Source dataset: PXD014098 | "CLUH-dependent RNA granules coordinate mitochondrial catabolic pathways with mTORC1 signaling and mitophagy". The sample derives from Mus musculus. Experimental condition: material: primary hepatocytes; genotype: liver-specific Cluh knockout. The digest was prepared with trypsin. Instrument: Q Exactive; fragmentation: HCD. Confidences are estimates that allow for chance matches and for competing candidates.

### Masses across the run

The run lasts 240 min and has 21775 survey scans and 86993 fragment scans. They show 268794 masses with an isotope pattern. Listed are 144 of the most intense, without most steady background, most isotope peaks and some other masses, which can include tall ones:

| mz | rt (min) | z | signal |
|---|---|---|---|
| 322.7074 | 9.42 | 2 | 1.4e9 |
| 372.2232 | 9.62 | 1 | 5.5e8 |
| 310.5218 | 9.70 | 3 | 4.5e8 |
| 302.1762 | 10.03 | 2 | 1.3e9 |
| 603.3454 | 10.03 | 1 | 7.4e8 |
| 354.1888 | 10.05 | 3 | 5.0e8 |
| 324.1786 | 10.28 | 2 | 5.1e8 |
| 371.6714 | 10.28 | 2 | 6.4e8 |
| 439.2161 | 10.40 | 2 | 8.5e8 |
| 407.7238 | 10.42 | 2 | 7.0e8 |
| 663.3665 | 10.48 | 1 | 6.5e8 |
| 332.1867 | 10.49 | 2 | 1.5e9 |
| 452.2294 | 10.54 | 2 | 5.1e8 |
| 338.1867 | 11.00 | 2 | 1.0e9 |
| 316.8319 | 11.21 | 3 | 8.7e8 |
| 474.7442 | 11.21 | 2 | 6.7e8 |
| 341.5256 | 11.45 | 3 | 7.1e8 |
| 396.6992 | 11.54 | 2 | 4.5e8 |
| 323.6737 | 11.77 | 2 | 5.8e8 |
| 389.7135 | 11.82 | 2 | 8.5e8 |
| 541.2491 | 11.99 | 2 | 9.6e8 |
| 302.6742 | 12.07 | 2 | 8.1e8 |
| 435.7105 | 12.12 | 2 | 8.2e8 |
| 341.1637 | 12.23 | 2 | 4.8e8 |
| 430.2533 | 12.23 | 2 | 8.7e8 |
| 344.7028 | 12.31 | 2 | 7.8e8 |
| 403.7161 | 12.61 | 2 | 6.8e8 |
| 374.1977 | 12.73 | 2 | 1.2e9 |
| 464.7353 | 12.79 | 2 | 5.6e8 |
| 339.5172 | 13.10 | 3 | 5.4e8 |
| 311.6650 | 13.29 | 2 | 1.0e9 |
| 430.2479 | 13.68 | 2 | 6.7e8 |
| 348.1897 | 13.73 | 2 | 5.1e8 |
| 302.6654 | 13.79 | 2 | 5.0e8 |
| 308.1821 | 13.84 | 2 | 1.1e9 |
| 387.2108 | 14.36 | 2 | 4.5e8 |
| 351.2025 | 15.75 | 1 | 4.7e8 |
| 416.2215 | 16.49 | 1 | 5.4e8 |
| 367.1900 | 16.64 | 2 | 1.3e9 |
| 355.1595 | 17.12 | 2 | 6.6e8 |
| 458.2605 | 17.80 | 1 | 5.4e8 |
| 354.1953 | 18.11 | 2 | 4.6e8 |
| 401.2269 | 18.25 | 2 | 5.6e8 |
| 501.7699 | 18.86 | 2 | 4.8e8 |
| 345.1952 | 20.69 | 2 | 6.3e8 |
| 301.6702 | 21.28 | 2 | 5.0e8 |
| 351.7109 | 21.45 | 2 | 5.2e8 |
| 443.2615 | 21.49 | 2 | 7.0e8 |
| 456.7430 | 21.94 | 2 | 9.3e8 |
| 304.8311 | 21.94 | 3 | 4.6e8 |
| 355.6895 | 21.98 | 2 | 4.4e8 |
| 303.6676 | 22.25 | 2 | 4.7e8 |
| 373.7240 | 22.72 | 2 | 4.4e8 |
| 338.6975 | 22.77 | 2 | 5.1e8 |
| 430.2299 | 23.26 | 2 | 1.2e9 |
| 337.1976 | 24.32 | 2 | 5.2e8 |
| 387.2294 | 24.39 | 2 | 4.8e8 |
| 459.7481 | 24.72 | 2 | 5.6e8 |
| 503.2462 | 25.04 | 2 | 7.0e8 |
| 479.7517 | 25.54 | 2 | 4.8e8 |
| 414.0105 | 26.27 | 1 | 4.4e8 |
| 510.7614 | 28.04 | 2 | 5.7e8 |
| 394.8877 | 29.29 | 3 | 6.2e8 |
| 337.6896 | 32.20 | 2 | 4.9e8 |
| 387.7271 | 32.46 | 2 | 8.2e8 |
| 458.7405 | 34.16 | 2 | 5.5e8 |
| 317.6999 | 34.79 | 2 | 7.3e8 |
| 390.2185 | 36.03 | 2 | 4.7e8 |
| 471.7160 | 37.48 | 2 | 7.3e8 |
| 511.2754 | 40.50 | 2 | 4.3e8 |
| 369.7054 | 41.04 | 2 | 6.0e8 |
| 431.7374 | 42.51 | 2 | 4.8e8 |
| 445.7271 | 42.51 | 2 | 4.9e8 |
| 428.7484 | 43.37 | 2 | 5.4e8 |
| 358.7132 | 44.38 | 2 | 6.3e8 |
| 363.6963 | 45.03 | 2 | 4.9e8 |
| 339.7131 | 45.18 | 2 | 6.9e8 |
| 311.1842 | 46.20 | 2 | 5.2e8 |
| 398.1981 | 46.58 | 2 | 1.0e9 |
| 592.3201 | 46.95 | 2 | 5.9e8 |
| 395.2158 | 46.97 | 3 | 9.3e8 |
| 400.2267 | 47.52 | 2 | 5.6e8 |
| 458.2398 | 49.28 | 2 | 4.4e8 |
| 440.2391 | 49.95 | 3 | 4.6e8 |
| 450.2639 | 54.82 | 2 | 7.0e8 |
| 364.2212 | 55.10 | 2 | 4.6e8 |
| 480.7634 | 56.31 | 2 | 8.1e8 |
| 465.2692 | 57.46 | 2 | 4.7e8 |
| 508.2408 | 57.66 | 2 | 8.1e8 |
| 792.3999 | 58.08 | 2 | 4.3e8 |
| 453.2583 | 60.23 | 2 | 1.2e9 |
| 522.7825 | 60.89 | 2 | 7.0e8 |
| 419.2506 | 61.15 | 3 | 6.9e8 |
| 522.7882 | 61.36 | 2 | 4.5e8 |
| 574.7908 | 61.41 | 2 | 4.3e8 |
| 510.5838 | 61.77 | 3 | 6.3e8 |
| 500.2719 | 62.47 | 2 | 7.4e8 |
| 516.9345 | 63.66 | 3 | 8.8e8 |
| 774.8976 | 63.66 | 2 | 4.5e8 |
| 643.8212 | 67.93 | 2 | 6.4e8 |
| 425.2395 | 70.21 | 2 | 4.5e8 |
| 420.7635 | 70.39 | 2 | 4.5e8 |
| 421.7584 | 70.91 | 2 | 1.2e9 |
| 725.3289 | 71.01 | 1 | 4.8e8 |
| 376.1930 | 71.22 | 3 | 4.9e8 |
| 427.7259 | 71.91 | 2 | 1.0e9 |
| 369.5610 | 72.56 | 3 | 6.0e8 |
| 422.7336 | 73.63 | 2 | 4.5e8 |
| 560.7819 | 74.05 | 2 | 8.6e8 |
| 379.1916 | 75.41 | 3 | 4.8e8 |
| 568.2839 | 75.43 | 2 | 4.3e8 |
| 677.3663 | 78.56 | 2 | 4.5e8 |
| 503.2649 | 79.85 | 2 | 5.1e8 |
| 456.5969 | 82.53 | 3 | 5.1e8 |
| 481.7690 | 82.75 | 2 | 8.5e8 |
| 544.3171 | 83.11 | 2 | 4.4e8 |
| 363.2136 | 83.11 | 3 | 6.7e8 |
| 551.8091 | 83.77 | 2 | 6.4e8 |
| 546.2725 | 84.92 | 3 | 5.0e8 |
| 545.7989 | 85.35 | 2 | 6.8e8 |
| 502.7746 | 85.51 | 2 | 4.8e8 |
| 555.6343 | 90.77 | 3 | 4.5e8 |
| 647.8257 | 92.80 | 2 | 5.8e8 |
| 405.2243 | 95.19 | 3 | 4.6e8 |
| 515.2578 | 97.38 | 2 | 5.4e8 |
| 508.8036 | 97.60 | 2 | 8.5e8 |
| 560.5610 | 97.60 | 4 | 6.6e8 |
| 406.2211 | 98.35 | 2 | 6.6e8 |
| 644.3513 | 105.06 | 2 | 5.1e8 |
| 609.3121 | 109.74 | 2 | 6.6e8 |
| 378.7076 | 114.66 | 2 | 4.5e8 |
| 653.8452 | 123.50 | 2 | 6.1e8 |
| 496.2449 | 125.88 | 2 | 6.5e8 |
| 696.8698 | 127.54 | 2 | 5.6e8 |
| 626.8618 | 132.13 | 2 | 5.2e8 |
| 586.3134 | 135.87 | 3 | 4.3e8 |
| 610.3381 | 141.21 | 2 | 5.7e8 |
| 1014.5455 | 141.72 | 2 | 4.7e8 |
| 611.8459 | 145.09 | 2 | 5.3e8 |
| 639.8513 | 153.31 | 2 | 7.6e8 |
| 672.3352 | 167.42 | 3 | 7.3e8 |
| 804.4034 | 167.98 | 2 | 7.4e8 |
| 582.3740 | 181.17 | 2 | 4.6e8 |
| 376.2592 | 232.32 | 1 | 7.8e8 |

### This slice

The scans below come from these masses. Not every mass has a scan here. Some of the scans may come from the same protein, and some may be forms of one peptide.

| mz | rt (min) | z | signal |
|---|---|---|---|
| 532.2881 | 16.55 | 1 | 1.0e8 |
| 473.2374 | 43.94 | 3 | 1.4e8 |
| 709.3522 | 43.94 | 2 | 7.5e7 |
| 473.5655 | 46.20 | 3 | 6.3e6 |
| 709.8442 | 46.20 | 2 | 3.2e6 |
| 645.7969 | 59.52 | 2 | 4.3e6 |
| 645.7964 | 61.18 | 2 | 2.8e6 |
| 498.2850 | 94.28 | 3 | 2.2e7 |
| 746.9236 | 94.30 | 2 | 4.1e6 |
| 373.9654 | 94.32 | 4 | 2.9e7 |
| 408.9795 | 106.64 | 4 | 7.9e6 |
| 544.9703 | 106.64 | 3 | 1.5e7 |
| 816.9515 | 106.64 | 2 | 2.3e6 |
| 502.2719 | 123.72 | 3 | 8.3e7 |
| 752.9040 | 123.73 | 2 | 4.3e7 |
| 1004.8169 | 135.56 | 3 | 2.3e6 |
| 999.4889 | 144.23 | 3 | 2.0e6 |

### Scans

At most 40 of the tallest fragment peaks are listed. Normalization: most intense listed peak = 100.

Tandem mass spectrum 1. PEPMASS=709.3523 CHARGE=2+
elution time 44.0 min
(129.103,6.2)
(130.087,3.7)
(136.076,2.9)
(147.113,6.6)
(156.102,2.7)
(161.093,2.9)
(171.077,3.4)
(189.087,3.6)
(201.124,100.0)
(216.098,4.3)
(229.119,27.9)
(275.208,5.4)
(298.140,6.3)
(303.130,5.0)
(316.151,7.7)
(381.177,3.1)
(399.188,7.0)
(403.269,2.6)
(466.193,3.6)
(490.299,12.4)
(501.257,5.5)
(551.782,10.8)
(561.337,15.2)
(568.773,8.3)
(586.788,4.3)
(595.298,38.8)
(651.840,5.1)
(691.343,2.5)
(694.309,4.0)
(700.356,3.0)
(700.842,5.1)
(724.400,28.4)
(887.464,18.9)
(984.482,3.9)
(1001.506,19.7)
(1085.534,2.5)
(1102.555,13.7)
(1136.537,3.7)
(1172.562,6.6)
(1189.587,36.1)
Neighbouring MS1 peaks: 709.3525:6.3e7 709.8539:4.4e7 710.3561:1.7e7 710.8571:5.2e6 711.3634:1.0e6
Labelled peaks:
y1 +K	147.113
y2 +K	275.208
y3 +Q	403.269
y4 +S	490.299
y5 +A	561.337
y6 +Y	724.400
y7 +Y	887.464
y8 +N	1001.506
y8++	501.257
y9 +T	1102.555
y9++	551.782
y10 +S	1189.587
y10++	595.298
y11++ +I	651.840
b2 +DI	229.119
b3 +S	316.151
b6 +TNY	694.309
y1-H2O	129.103
y1-NH3	130.087
y8-NH3	984.482
y9-NH3	1085.534
y10-NH3	1172.562
y10-NH3++	586.788
b3-H2O	298.140
b4-H2O	399.188
a2	201.124
precursor-NH3++	700.842
int. ST-CO	161.093
int. ST-H2O	171.077
int. ST	189.087
int. TN	216.098
int. STN	303.130
int. STNY	466.193
immonium Y	136.076
Top candidate: DISTNYYASQKK
ID confidence: almost certain
Next best: none in contention

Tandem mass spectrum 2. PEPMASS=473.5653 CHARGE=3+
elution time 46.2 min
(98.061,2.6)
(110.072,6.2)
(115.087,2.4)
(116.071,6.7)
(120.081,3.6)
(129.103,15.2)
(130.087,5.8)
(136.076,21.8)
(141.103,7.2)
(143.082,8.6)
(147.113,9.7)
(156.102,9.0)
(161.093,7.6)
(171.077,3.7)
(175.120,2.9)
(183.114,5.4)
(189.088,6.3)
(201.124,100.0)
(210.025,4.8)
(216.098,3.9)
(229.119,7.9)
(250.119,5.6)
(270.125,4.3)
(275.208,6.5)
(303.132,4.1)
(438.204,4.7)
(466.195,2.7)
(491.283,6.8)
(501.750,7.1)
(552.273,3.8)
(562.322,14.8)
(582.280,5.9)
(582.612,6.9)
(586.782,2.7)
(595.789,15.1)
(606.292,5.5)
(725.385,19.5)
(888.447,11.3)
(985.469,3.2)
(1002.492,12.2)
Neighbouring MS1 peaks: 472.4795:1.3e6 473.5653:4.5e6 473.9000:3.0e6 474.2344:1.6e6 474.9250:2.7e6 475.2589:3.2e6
Relative to scan 1, the neutral mass is about 0.98 Da heavier. The peaks in common include that scan's b2, y1 and y2. Shifted by that mass: that scan's y4 to 491.283, y5 to 562.322, y6 to 725.385, y7 to 888.447, y8 to 1002.492.
Labelled peaks:
y1 +K	147.113
y2 +K	275.208
y4 +SQ[Deamidated]	491.283
y5 +A	562.322
y6 +Y	725.385
y7 +Y	888.447
y8 +N	1002.492
y8++	501.750
y9++ +T	552.273
y10++ +S	595.789
b2 +DI	229.119
y1-H2O	129.103
y1-NH3	130.087
y8-NH3	985.469
y10-H2O++	586.782
a2	201.124
int. ST-CO	161.093
int. ST-H2O	171.077
int. ST	189.088
int. TN	216.098
int. STN	303.132
int. STNY	466.195
immonium Y	136.076
Top candidate: DISTNYYASQ[Deamidated]KK
ID confidence: almost certain
Next best: none in contention

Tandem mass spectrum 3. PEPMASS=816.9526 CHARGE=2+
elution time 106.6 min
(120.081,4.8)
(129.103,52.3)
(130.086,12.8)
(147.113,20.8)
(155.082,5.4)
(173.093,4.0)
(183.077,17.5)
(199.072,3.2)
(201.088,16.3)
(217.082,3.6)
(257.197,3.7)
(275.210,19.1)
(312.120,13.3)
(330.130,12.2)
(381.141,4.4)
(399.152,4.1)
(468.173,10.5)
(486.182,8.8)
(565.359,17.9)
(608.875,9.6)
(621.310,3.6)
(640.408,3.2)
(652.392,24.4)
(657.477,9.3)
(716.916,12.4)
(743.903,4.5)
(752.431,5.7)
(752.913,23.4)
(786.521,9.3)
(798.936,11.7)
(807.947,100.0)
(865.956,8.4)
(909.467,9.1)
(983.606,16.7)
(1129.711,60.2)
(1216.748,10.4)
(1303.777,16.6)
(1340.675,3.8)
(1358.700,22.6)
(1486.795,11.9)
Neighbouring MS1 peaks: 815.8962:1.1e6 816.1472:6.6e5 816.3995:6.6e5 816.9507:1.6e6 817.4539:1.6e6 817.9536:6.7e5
Labelled peaks:
y1 +K	147.113
y2 +K	275.210
y5 +RLL	657.477
y6 +E	786.521
y9 +PFV	1129.711
y9++	565.359
y10 +S	1216.748
y10++	608.875
y11 +S	1303.777
y11++	652.392
y12++ +E	716.916
y13++ +A	752.431
b2 +EA	201.088
b3 +E	330.130
b12	1358.700
b13 +K	1486.795
b13++	743.903
y1-H2O	129.103
y1-NH3	130.086
y2-H2O	257.197
b2-H2O	183.077
b3-H2O	312.120
b4-H2O	399.152
b5-H2O	486.182
a2	173.093
precursor-H2O++	807.947
int. ES-H2O	199.072
int. ES	217.082
immonium F	120.081
Top candidate: EAESSPFVERLLKK
ID confidence: almost certain
Next best: none in contention

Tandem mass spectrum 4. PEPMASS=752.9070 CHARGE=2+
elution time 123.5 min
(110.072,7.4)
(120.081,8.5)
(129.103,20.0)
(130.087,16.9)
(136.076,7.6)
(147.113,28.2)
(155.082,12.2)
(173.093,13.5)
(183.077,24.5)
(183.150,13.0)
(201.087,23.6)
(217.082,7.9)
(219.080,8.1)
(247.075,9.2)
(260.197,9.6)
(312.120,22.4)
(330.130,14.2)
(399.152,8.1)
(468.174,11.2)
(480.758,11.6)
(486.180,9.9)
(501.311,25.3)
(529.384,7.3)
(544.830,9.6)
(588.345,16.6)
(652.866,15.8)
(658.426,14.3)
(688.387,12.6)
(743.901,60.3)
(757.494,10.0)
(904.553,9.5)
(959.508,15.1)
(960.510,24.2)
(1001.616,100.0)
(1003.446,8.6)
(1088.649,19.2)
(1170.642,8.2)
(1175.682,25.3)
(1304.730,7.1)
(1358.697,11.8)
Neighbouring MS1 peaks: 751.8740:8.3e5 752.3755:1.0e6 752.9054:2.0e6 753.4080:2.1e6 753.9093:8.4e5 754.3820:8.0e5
Against scan 3, this peptide measures about 128.09 Da lighter. The peaks in common include that scan's b2, b3, b12 and y1. Moved by the same mass, divided by the ion's charge: scan 3's y5 to 529.384 (y4 here), y6 to 658.426 (y5 here), y9 to 1001.616 (y8 here), y9++ to 501.311 (y8++ here), y10 to 1088.649 (y9 here).
Labelled peaks:
y1 +K	147.113
y2 +L	260.197
y4 +RL	529.384
y5 +E	658.426
y6 +V	757.494
y8 +PF	1001.616
y8++	501.311
y9 +S	1088.649
y9++	544.830
y10 +S	1175.682
y10++	588.345
y11 +E	1304.730
y11++	652.866
y12++ +A	688.387
b2 +EA	201.087
b3 +E	330.130
b12	1358.697
y1-H2O	129.103
y1-NH3	130.087
b2-H2O	183.077
b3-H2O	312.120
b4-H2O	399.152
b5-H2O	486.180
a2	173.093
precursor-H2O++	743.901
int. ES	217.082
immonium F	120.081
Top candidate: EAESSPFVERLLK
ID confidence: almost certain
Next best: none in contention

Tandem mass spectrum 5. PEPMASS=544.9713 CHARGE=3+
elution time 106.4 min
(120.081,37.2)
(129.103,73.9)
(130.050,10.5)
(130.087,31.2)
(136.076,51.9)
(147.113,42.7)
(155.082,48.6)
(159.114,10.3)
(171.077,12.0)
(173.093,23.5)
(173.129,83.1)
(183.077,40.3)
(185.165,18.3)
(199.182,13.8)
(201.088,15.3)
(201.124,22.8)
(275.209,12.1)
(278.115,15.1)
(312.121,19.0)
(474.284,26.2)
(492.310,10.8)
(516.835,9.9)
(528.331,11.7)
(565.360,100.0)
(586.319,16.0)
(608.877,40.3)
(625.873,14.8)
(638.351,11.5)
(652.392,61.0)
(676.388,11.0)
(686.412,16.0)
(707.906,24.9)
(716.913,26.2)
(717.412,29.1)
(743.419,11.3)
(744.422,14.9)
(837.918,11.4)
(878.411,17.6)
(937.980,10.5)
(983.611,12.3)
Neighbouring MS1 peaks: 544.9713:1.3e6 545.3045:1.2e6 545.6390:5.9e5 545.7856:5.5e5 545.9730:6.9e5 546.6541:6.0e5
The same neutral mass as scan 3, at another charge and at about the same time. Shared peaks include scan 3's b2, y1, y2, y9++, y10++, y11++ and y12++.
Labelled peaks:
y1 +K	147.113
y2 +K	275.209
y8++	516.835
y9++ +P	565.360
y10++ +S	608.877
y11++ +S	652.392
y12++ +E	716.913
b2 +EA	201.088
y1-H2O	129.103
y1-NH3	130.087
y12-H2O++	707.906
b2-H2O	183.077
b3-H2O	312.121
a2	173.093
immonium F	120.081
y12++ iso1	717.412
Top candidate: EAESSPFVERLLKK
ID confidence: almost certain
Next best: none in contention

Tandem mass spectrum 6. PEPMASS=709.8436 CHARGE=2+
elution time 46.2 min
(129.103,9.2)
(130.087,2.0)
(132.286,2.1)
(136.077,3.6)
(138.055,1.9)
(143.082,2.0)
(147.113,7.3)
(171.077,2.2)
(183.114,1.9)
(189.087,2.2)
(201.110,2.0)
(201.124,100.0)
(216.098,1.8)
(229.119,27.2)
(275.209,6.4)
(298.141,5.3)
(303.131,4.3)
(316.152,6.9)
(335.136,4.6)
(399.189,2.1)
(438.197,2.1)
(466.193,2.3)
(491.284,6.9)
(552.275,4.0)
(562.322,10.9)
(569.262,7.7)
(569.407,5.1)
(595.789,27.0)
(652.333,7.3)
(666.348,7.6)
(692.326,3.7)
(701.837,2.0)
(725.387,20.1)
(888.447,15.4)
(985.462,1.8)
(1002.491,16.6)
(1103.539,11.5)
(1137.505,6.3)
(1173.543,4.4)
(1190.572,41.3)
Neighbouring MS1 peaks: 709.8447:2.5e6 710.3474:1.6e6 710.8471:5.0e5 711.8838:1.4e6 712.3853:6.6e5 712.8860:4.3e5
The same neutral mass as scan 2, in a different charge state and at about the same time. Shared peaks include that scan's y2, y4, y5, y6, y7, y8, y9++ and y10++.
Labelled peaks:
y1 +K	147.113
y2 +K	275.209
y4 +SQ[Deamidated]	491.284
y5 +A	562.322
y6 +Y	725.387
y7 +Y	888.447
y8 +N	1002.491
y9 +T	1103.539
y9++	552.275
y10 +S	1190.572
y10++	595.789
y11++ +I	652.333
b2 +DI	229.119
b3 +S	316.152
y1-H2O	129.103
y1-NH3	130.087
y8-NH3	985.462
y10-NH3	1173.543
b3-H2O	298.141
b4-H2O	399.189
a2	201.124
int. ST-H2O	171.077
int. ST	189.087
int. TN	216.098
int. STN	303.131
int. STNY	466.193
immonium Y	136.077
Top candidate: DISTNYYASQ[Deamidated]KK
ID confidence: almost certain
Next best: none in contention

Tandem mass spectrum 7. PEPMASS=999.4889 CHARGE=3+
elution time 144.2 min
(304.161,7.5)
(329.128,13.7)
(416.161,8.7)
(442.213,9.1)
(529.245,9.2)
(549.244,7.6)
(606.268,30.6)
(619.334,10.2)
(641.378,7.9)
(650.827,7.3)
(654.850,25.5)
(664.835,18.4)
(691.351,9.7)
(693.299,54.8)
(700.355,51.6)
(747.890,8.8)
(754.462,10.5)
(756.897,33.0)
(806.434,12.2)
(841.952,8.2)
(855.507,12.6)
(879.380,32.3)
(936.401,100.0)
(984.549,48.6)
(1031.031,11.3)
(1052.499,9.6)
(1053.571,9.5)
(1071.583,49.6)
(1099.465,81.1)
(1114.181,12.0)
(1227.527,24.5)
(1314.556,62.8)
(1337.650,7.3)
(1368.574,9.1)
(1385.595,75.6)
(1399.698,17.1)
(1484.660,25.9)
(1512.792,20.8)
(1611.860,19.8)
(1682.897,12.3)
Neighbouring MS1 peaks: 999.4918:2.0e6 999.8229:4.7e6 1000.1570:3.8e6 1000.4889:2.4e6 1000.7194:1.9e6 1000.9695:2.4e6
Labelled peaks:
y2 +ER	304.161
y4 +NM	549.244
y5 +G	606.268
y6 +S	693.299
y7 +W	879.380
y8 +G	936.401
y9 +Y	1099.465
y10 +Q	1227.527
y11 +S	1314.556
y12 +A	1385.595
y13 +V	1484.660
b6	641.378
b7 +L	754.462
b8 +T	855.507
b9 +E	984.549
b10 +S	1071.583
b12++ +PC[Carbamidomethyl]	664.835
b13 +A	1399.698
b13++	700.355
b14 +L	1512.792
b14++	756.897
b15 +V	1611.860
b15++	806.434
b16 +A	1682.897
b16++	841.952
b19++ +SQY	1031.031
y12-NH3	1368.574
b10-H2O	1053.571
b13-H2O++	691.351
b14-H2O++	747.890
int. PC[Carbamidomethyl]A	329.128
int. SPC[Carbamidomethyl]A	416.161
int. PC[Carbamidomethyl]AL	442.213
Top candidate: AVVSQRLTESPC[Carbamidomethyl]ALVASQYGWSGNMER
ID confidence: almost certain
Next best: none in contention

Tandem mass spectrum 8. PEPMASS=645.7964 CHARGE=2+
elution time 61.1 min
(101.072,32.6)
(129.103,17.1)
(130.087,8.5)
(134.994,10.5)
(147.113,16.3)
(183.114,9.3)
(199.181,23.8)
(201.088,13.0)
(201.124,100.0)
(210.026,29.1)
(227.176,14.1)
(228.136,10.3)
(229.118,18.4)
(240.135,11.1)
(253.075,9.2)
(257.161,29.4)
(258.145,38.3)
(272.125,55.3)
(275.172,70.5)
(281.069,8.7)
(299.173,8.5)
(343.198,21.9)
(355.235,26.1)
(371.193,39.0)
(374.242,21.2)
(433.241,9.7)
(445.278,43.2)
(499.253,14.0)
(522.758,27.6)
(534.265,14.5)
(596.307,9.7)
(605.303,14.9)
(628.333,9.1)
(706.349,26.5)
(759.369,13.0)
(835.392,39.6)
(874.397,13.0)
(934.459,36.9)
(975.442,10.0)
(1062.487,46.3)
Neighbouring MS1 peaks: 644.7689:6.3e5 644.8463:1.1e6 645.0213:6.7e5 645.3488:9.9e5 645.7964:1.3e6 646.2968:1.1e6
Compared with scan 6, this peptide measures about 128.09 Da lighter. Recurring here: scan 6's b2 and y1. Shifted by that mass: scan 6's y8 to 874.397 (y7 here), y9 to 975.442 (y8 here), y10 to 1062.487 (y9 here).
Labelled peaks:
y1 +K	147.113
y2 +Q	275.172
y4 +AS	433.241
y5 +Y	596.307
y6 +Y	759.369
y7 +N[Deamidated]	874.397
y8 +T	975.442
y9 +S	1062.487
b2 +DI	229.118
y1-H2O	129.103
y1-NH3	130.087
y2-H2O	257.161
y2-NH3	258.145
a2	201.124
immonium Q	101.072
Top candidate: DISTN[Deamidated]YYASQK
ID confidence: almost certain
Next best: none in contention

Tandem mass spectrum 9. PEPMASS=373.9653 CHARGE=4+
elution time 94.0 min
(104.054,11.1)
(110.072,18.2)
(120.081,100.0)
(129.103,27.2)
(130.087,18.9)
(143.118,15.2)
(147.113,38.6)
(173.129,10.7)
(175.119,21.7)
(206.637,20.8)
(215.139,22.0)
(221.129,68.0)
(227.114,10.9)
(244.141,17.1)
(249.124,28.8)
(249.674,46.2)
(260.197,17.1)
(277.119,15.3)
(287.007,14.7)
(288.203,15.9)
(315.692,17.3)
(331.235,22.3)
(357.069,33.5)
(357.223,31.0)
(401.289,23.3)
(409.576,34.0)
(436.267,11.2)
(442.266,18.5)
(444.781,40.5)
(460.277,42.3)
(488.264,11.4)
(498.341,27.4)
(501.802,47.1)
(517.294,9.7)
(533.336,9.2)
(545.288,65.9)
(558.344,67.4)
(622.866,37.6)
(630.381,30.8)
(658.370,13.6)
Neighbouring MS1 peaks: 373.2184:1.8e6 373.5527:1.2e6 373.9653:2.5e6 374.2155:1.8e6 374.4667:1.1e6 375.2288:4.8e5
Labelled peaks:
y1 +R	175.119
y2 +I	288.203
y3 +L	401.289
y4 +P	498.341
y4++	249.674
y7++ +PRH	444.781
y8++ +N	501.802
y9++ +I	558.344
y10++ +E	622.866
b2 +TF	249.124
y7-NH3++	436.267
a2	221.129
int. FE	277.119
immonium H	110.072
immonium F	120.081
Top candidate: TFEINPRHPLIR
ID confidence: almost certain
Next best: none in contention
Likely co-fragmented peptide: SRLMGLEALK, 3+, precursor 373.22. Ions: y1 147.113, b2 244.141, y2 260.197, y3 331.235, b3 357.223, y4 460.277, b4 488.264, b5 545.288, y6 630.381, b6 658.370

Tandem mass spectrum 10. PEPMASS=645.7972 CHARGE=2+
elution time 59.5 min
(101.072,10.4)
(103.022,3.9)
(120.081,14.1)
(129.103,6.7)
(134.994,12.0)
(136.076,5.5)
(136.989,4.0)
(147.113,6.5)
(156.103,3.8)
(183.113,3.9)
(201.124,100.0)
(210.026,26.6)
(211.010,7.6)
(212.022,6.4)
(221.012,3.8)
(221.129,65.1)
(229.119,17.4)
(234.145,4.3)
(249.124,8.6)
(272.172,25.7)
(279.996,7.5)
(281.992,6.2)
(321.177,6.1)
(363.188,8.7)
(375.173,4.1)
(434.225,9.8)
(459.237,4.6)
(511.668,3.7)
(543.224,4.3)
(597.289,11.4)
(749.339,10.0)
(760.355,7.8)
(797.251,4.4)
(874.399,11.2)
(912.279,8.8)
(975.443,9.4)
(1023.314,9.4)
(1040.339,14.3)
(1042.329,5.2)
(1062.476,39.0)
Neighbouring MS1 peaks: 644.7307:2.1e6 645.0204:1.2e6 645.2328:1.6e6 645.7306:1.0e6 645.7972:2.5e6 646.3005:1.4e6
The same precursor as scan 8, but 2 min earlier. A modification may sit on another residue here, which would move the fragments between the two sites. Recurring here: that scan's b2, y1, y7, y8 and y9.
Labelled peaks:
y1 +K	147.113
y3 +SQ[Deamidated]	363.188
y4 +A	434.225
y5 +Y	597.289
y6 +Y	760.355
y7 +N	874.399
y8 +T	975.443
y9 +S	1062.476
b2 +DI	229.119
y1-H2O	129.103
a2	201.124
immonium Y	136.076
Top candidate: DISTNYYASQ[Deamidated]K
ID confidence: highly likely
Next best: none in contention

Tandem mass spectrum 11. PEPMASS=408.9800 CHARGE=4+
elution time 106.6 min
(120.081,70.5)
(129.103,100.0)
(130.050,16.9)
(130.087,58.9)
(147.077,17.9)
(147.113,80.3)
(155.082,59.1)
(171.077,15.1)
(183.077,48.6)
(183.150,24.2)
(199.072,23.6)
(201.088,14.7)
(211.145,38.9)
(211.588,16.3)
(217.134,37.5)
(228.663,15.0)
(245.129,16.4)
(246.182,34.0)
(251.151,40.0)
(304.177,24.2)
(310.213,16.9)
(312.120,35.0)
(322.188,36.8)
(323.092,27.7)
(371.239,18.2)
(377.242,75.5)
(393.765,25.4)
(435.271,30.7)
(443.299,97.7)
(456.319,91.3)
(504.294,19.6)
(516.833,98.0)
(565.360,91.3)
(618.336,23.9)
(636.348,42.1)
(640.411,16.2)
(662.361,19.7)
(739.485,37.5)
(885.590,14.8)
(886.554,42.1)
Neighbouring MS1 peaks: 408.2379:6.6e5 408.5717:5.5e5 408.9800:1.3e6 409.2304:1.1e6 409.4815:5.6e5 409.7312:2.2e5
Same neutral mass as scan 3, at another charge and at about the same time. Shared peaks include scan 3's b2, y1 and y9++.
Labelled peaks:
y1 +K	147.113
y6++	393.765
y7 +V	885.590
y7++	443.299
y8++ +F	516.833
y9++ +P	565.360
y9+++	377.242
b2 +EA	201.088
y1-H2O	129.103
y1-NH3	130.087
b2-H2O	183.077
b3-H2O	312.120
int. PF-CO	217.134
int. PF	245.129
immonium F	120.081
Top candidate: EAESSPFVERLLKK
ID confidence: almost certain
Next best: none in contention
Likely co-fragmented peptide: HLAISNMPLVK, 3+, precursor 408.24. Ions: y2 246.182, b2 251.151, b3 322.188, b4 435.271, y4 456.319, b6 636.348

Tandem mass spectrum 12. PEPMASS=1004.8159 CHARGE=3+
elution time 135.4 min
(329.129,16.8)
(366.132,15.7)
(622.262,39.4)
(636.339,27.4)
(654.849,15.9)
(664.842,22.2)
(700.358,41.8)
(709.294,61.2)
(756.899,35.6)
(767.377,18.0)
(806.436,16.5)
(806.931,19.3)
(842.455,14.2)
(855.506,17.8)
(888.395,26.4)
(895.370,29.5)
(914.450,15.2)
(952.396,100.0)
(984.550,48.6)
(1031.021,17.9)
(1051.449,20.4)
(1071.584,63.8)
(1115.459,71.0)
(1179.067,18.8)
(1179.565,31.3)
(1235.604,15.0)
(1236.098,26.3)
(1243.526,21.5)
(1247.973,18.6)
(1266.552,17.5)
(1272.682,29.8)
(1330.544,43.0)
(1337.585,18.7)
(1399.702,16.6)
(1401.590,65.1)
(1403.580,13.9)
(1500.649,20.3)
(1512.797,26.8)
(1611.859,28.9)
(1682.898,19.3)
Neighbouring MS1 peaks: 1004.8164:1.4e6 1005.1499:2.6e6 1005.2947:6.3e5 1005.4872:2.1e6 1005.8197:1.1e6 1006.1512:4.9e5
Relative to scan 7, this peptide measures about 15.98 Da heavier. Recurring here: scan 7's b13, b13++, b14, b14++, b15, b15++, b16 and b19++. Moved by the same mass: that scan's y5 to 622.262, y6 to 709.294, y7 to 895.370, y8 to 952.396, y9 to 1115.459.
Labelled peaks:
y5	622.262
y6 +S	709.294
y7 +W	895.370
y8 +G	952.396
y9 +Y	1115.459
y10 +Q	1243.526
y11 +S	1330.544
y12 +A	1401.590
y13 +V	1500.649
b8	855.506
b9 +E	984.550
b10 +S	1071.584
b12++ +PC[Carbamidomethyl]	664.842
b13 +A	1399.702
b13++	700.358
b14 +L	1512.797
b14++	756.899
b15 +V	1611.859
b15++	806.436
b16 +A	1682.898
b19++ +SQY	1031.021
y8-CH4SO	888.395
y11-CH4SO	1266.552
y12-CH4SO	1337.585
int. PC[Carbamidomethyl]A	329.129
b15++ iso1	806.931
Top candidate: AVVSQRLTESPC[Carbamidomethyl]ALVASQYGWSGNM[Oxidation]ER
ID confidence: almost certain
Next best: none in contention

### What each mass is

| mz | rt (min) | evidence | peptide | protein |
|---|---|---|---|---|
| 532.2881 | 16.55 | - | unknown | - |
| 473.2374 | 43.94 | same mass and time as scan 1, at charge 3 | DISTNYYASQKK | Hsp90b1 |
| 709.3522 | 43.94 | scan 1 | DISTNYYASQKK | Hsp90b1 |
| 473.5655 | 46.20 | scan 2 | DISTNYYASQ[Deamidated]KK | Hsp90b1 |
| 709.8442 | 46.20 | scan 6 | DISTNYYASQ[Deamidated]KK | Hsp90b1 |
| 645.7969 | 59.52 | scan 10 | DISTNYYASQ[Deamidated]K | Hsp90b1 |
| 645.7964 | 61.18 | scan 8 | DISTN[Deamidated]YYASQK | Hsp90b1 |
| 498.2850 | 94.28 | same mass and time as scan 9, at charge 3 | TFEINPRHPLIR | Hsp90b1 |
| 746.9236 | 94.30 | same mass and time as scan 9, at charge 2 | TFEINPRHPLIR | Hsp90b1 |
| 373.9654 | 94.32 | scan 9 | TFEINPRHPLIR | Hsp90b1 |
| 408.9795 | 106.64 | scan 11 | EAESSPFVERLLKK | Hsp90b1 |
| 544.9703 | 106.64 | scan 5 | EAESSPFVERLLKK | Hsp90b1 |
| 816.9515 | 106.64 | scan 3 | EAESSPFVERLLKK | Hsp90b1 |
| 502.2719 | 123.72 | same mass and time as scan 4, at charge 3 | EAESSPFVERLLK | Hsp90b1 |
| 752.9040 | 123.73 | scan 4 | EAESSPFVERLLK | Hsp90b1 |
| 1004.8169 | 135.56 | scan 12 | AVVSQRLTESPC[Carbamidomethyl]ALVASQYGWSGNM[Oxidation]ER | Hsp90b1 |
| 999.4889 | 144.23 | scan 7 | AVVSQRLTESPC[Carbamidomethyl]ALVASQYGWSGNMER | Hsp90b1 |

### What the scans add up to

- Scans 1, 2, 3, 4, 5, 6, 7, 8, 9, 10, 11 and 12: 6 peptides of Endoplasmin (Hsp90b1, P08113). These scans cover residues 548-561, 634-660 and 672-695 of its 802 residues.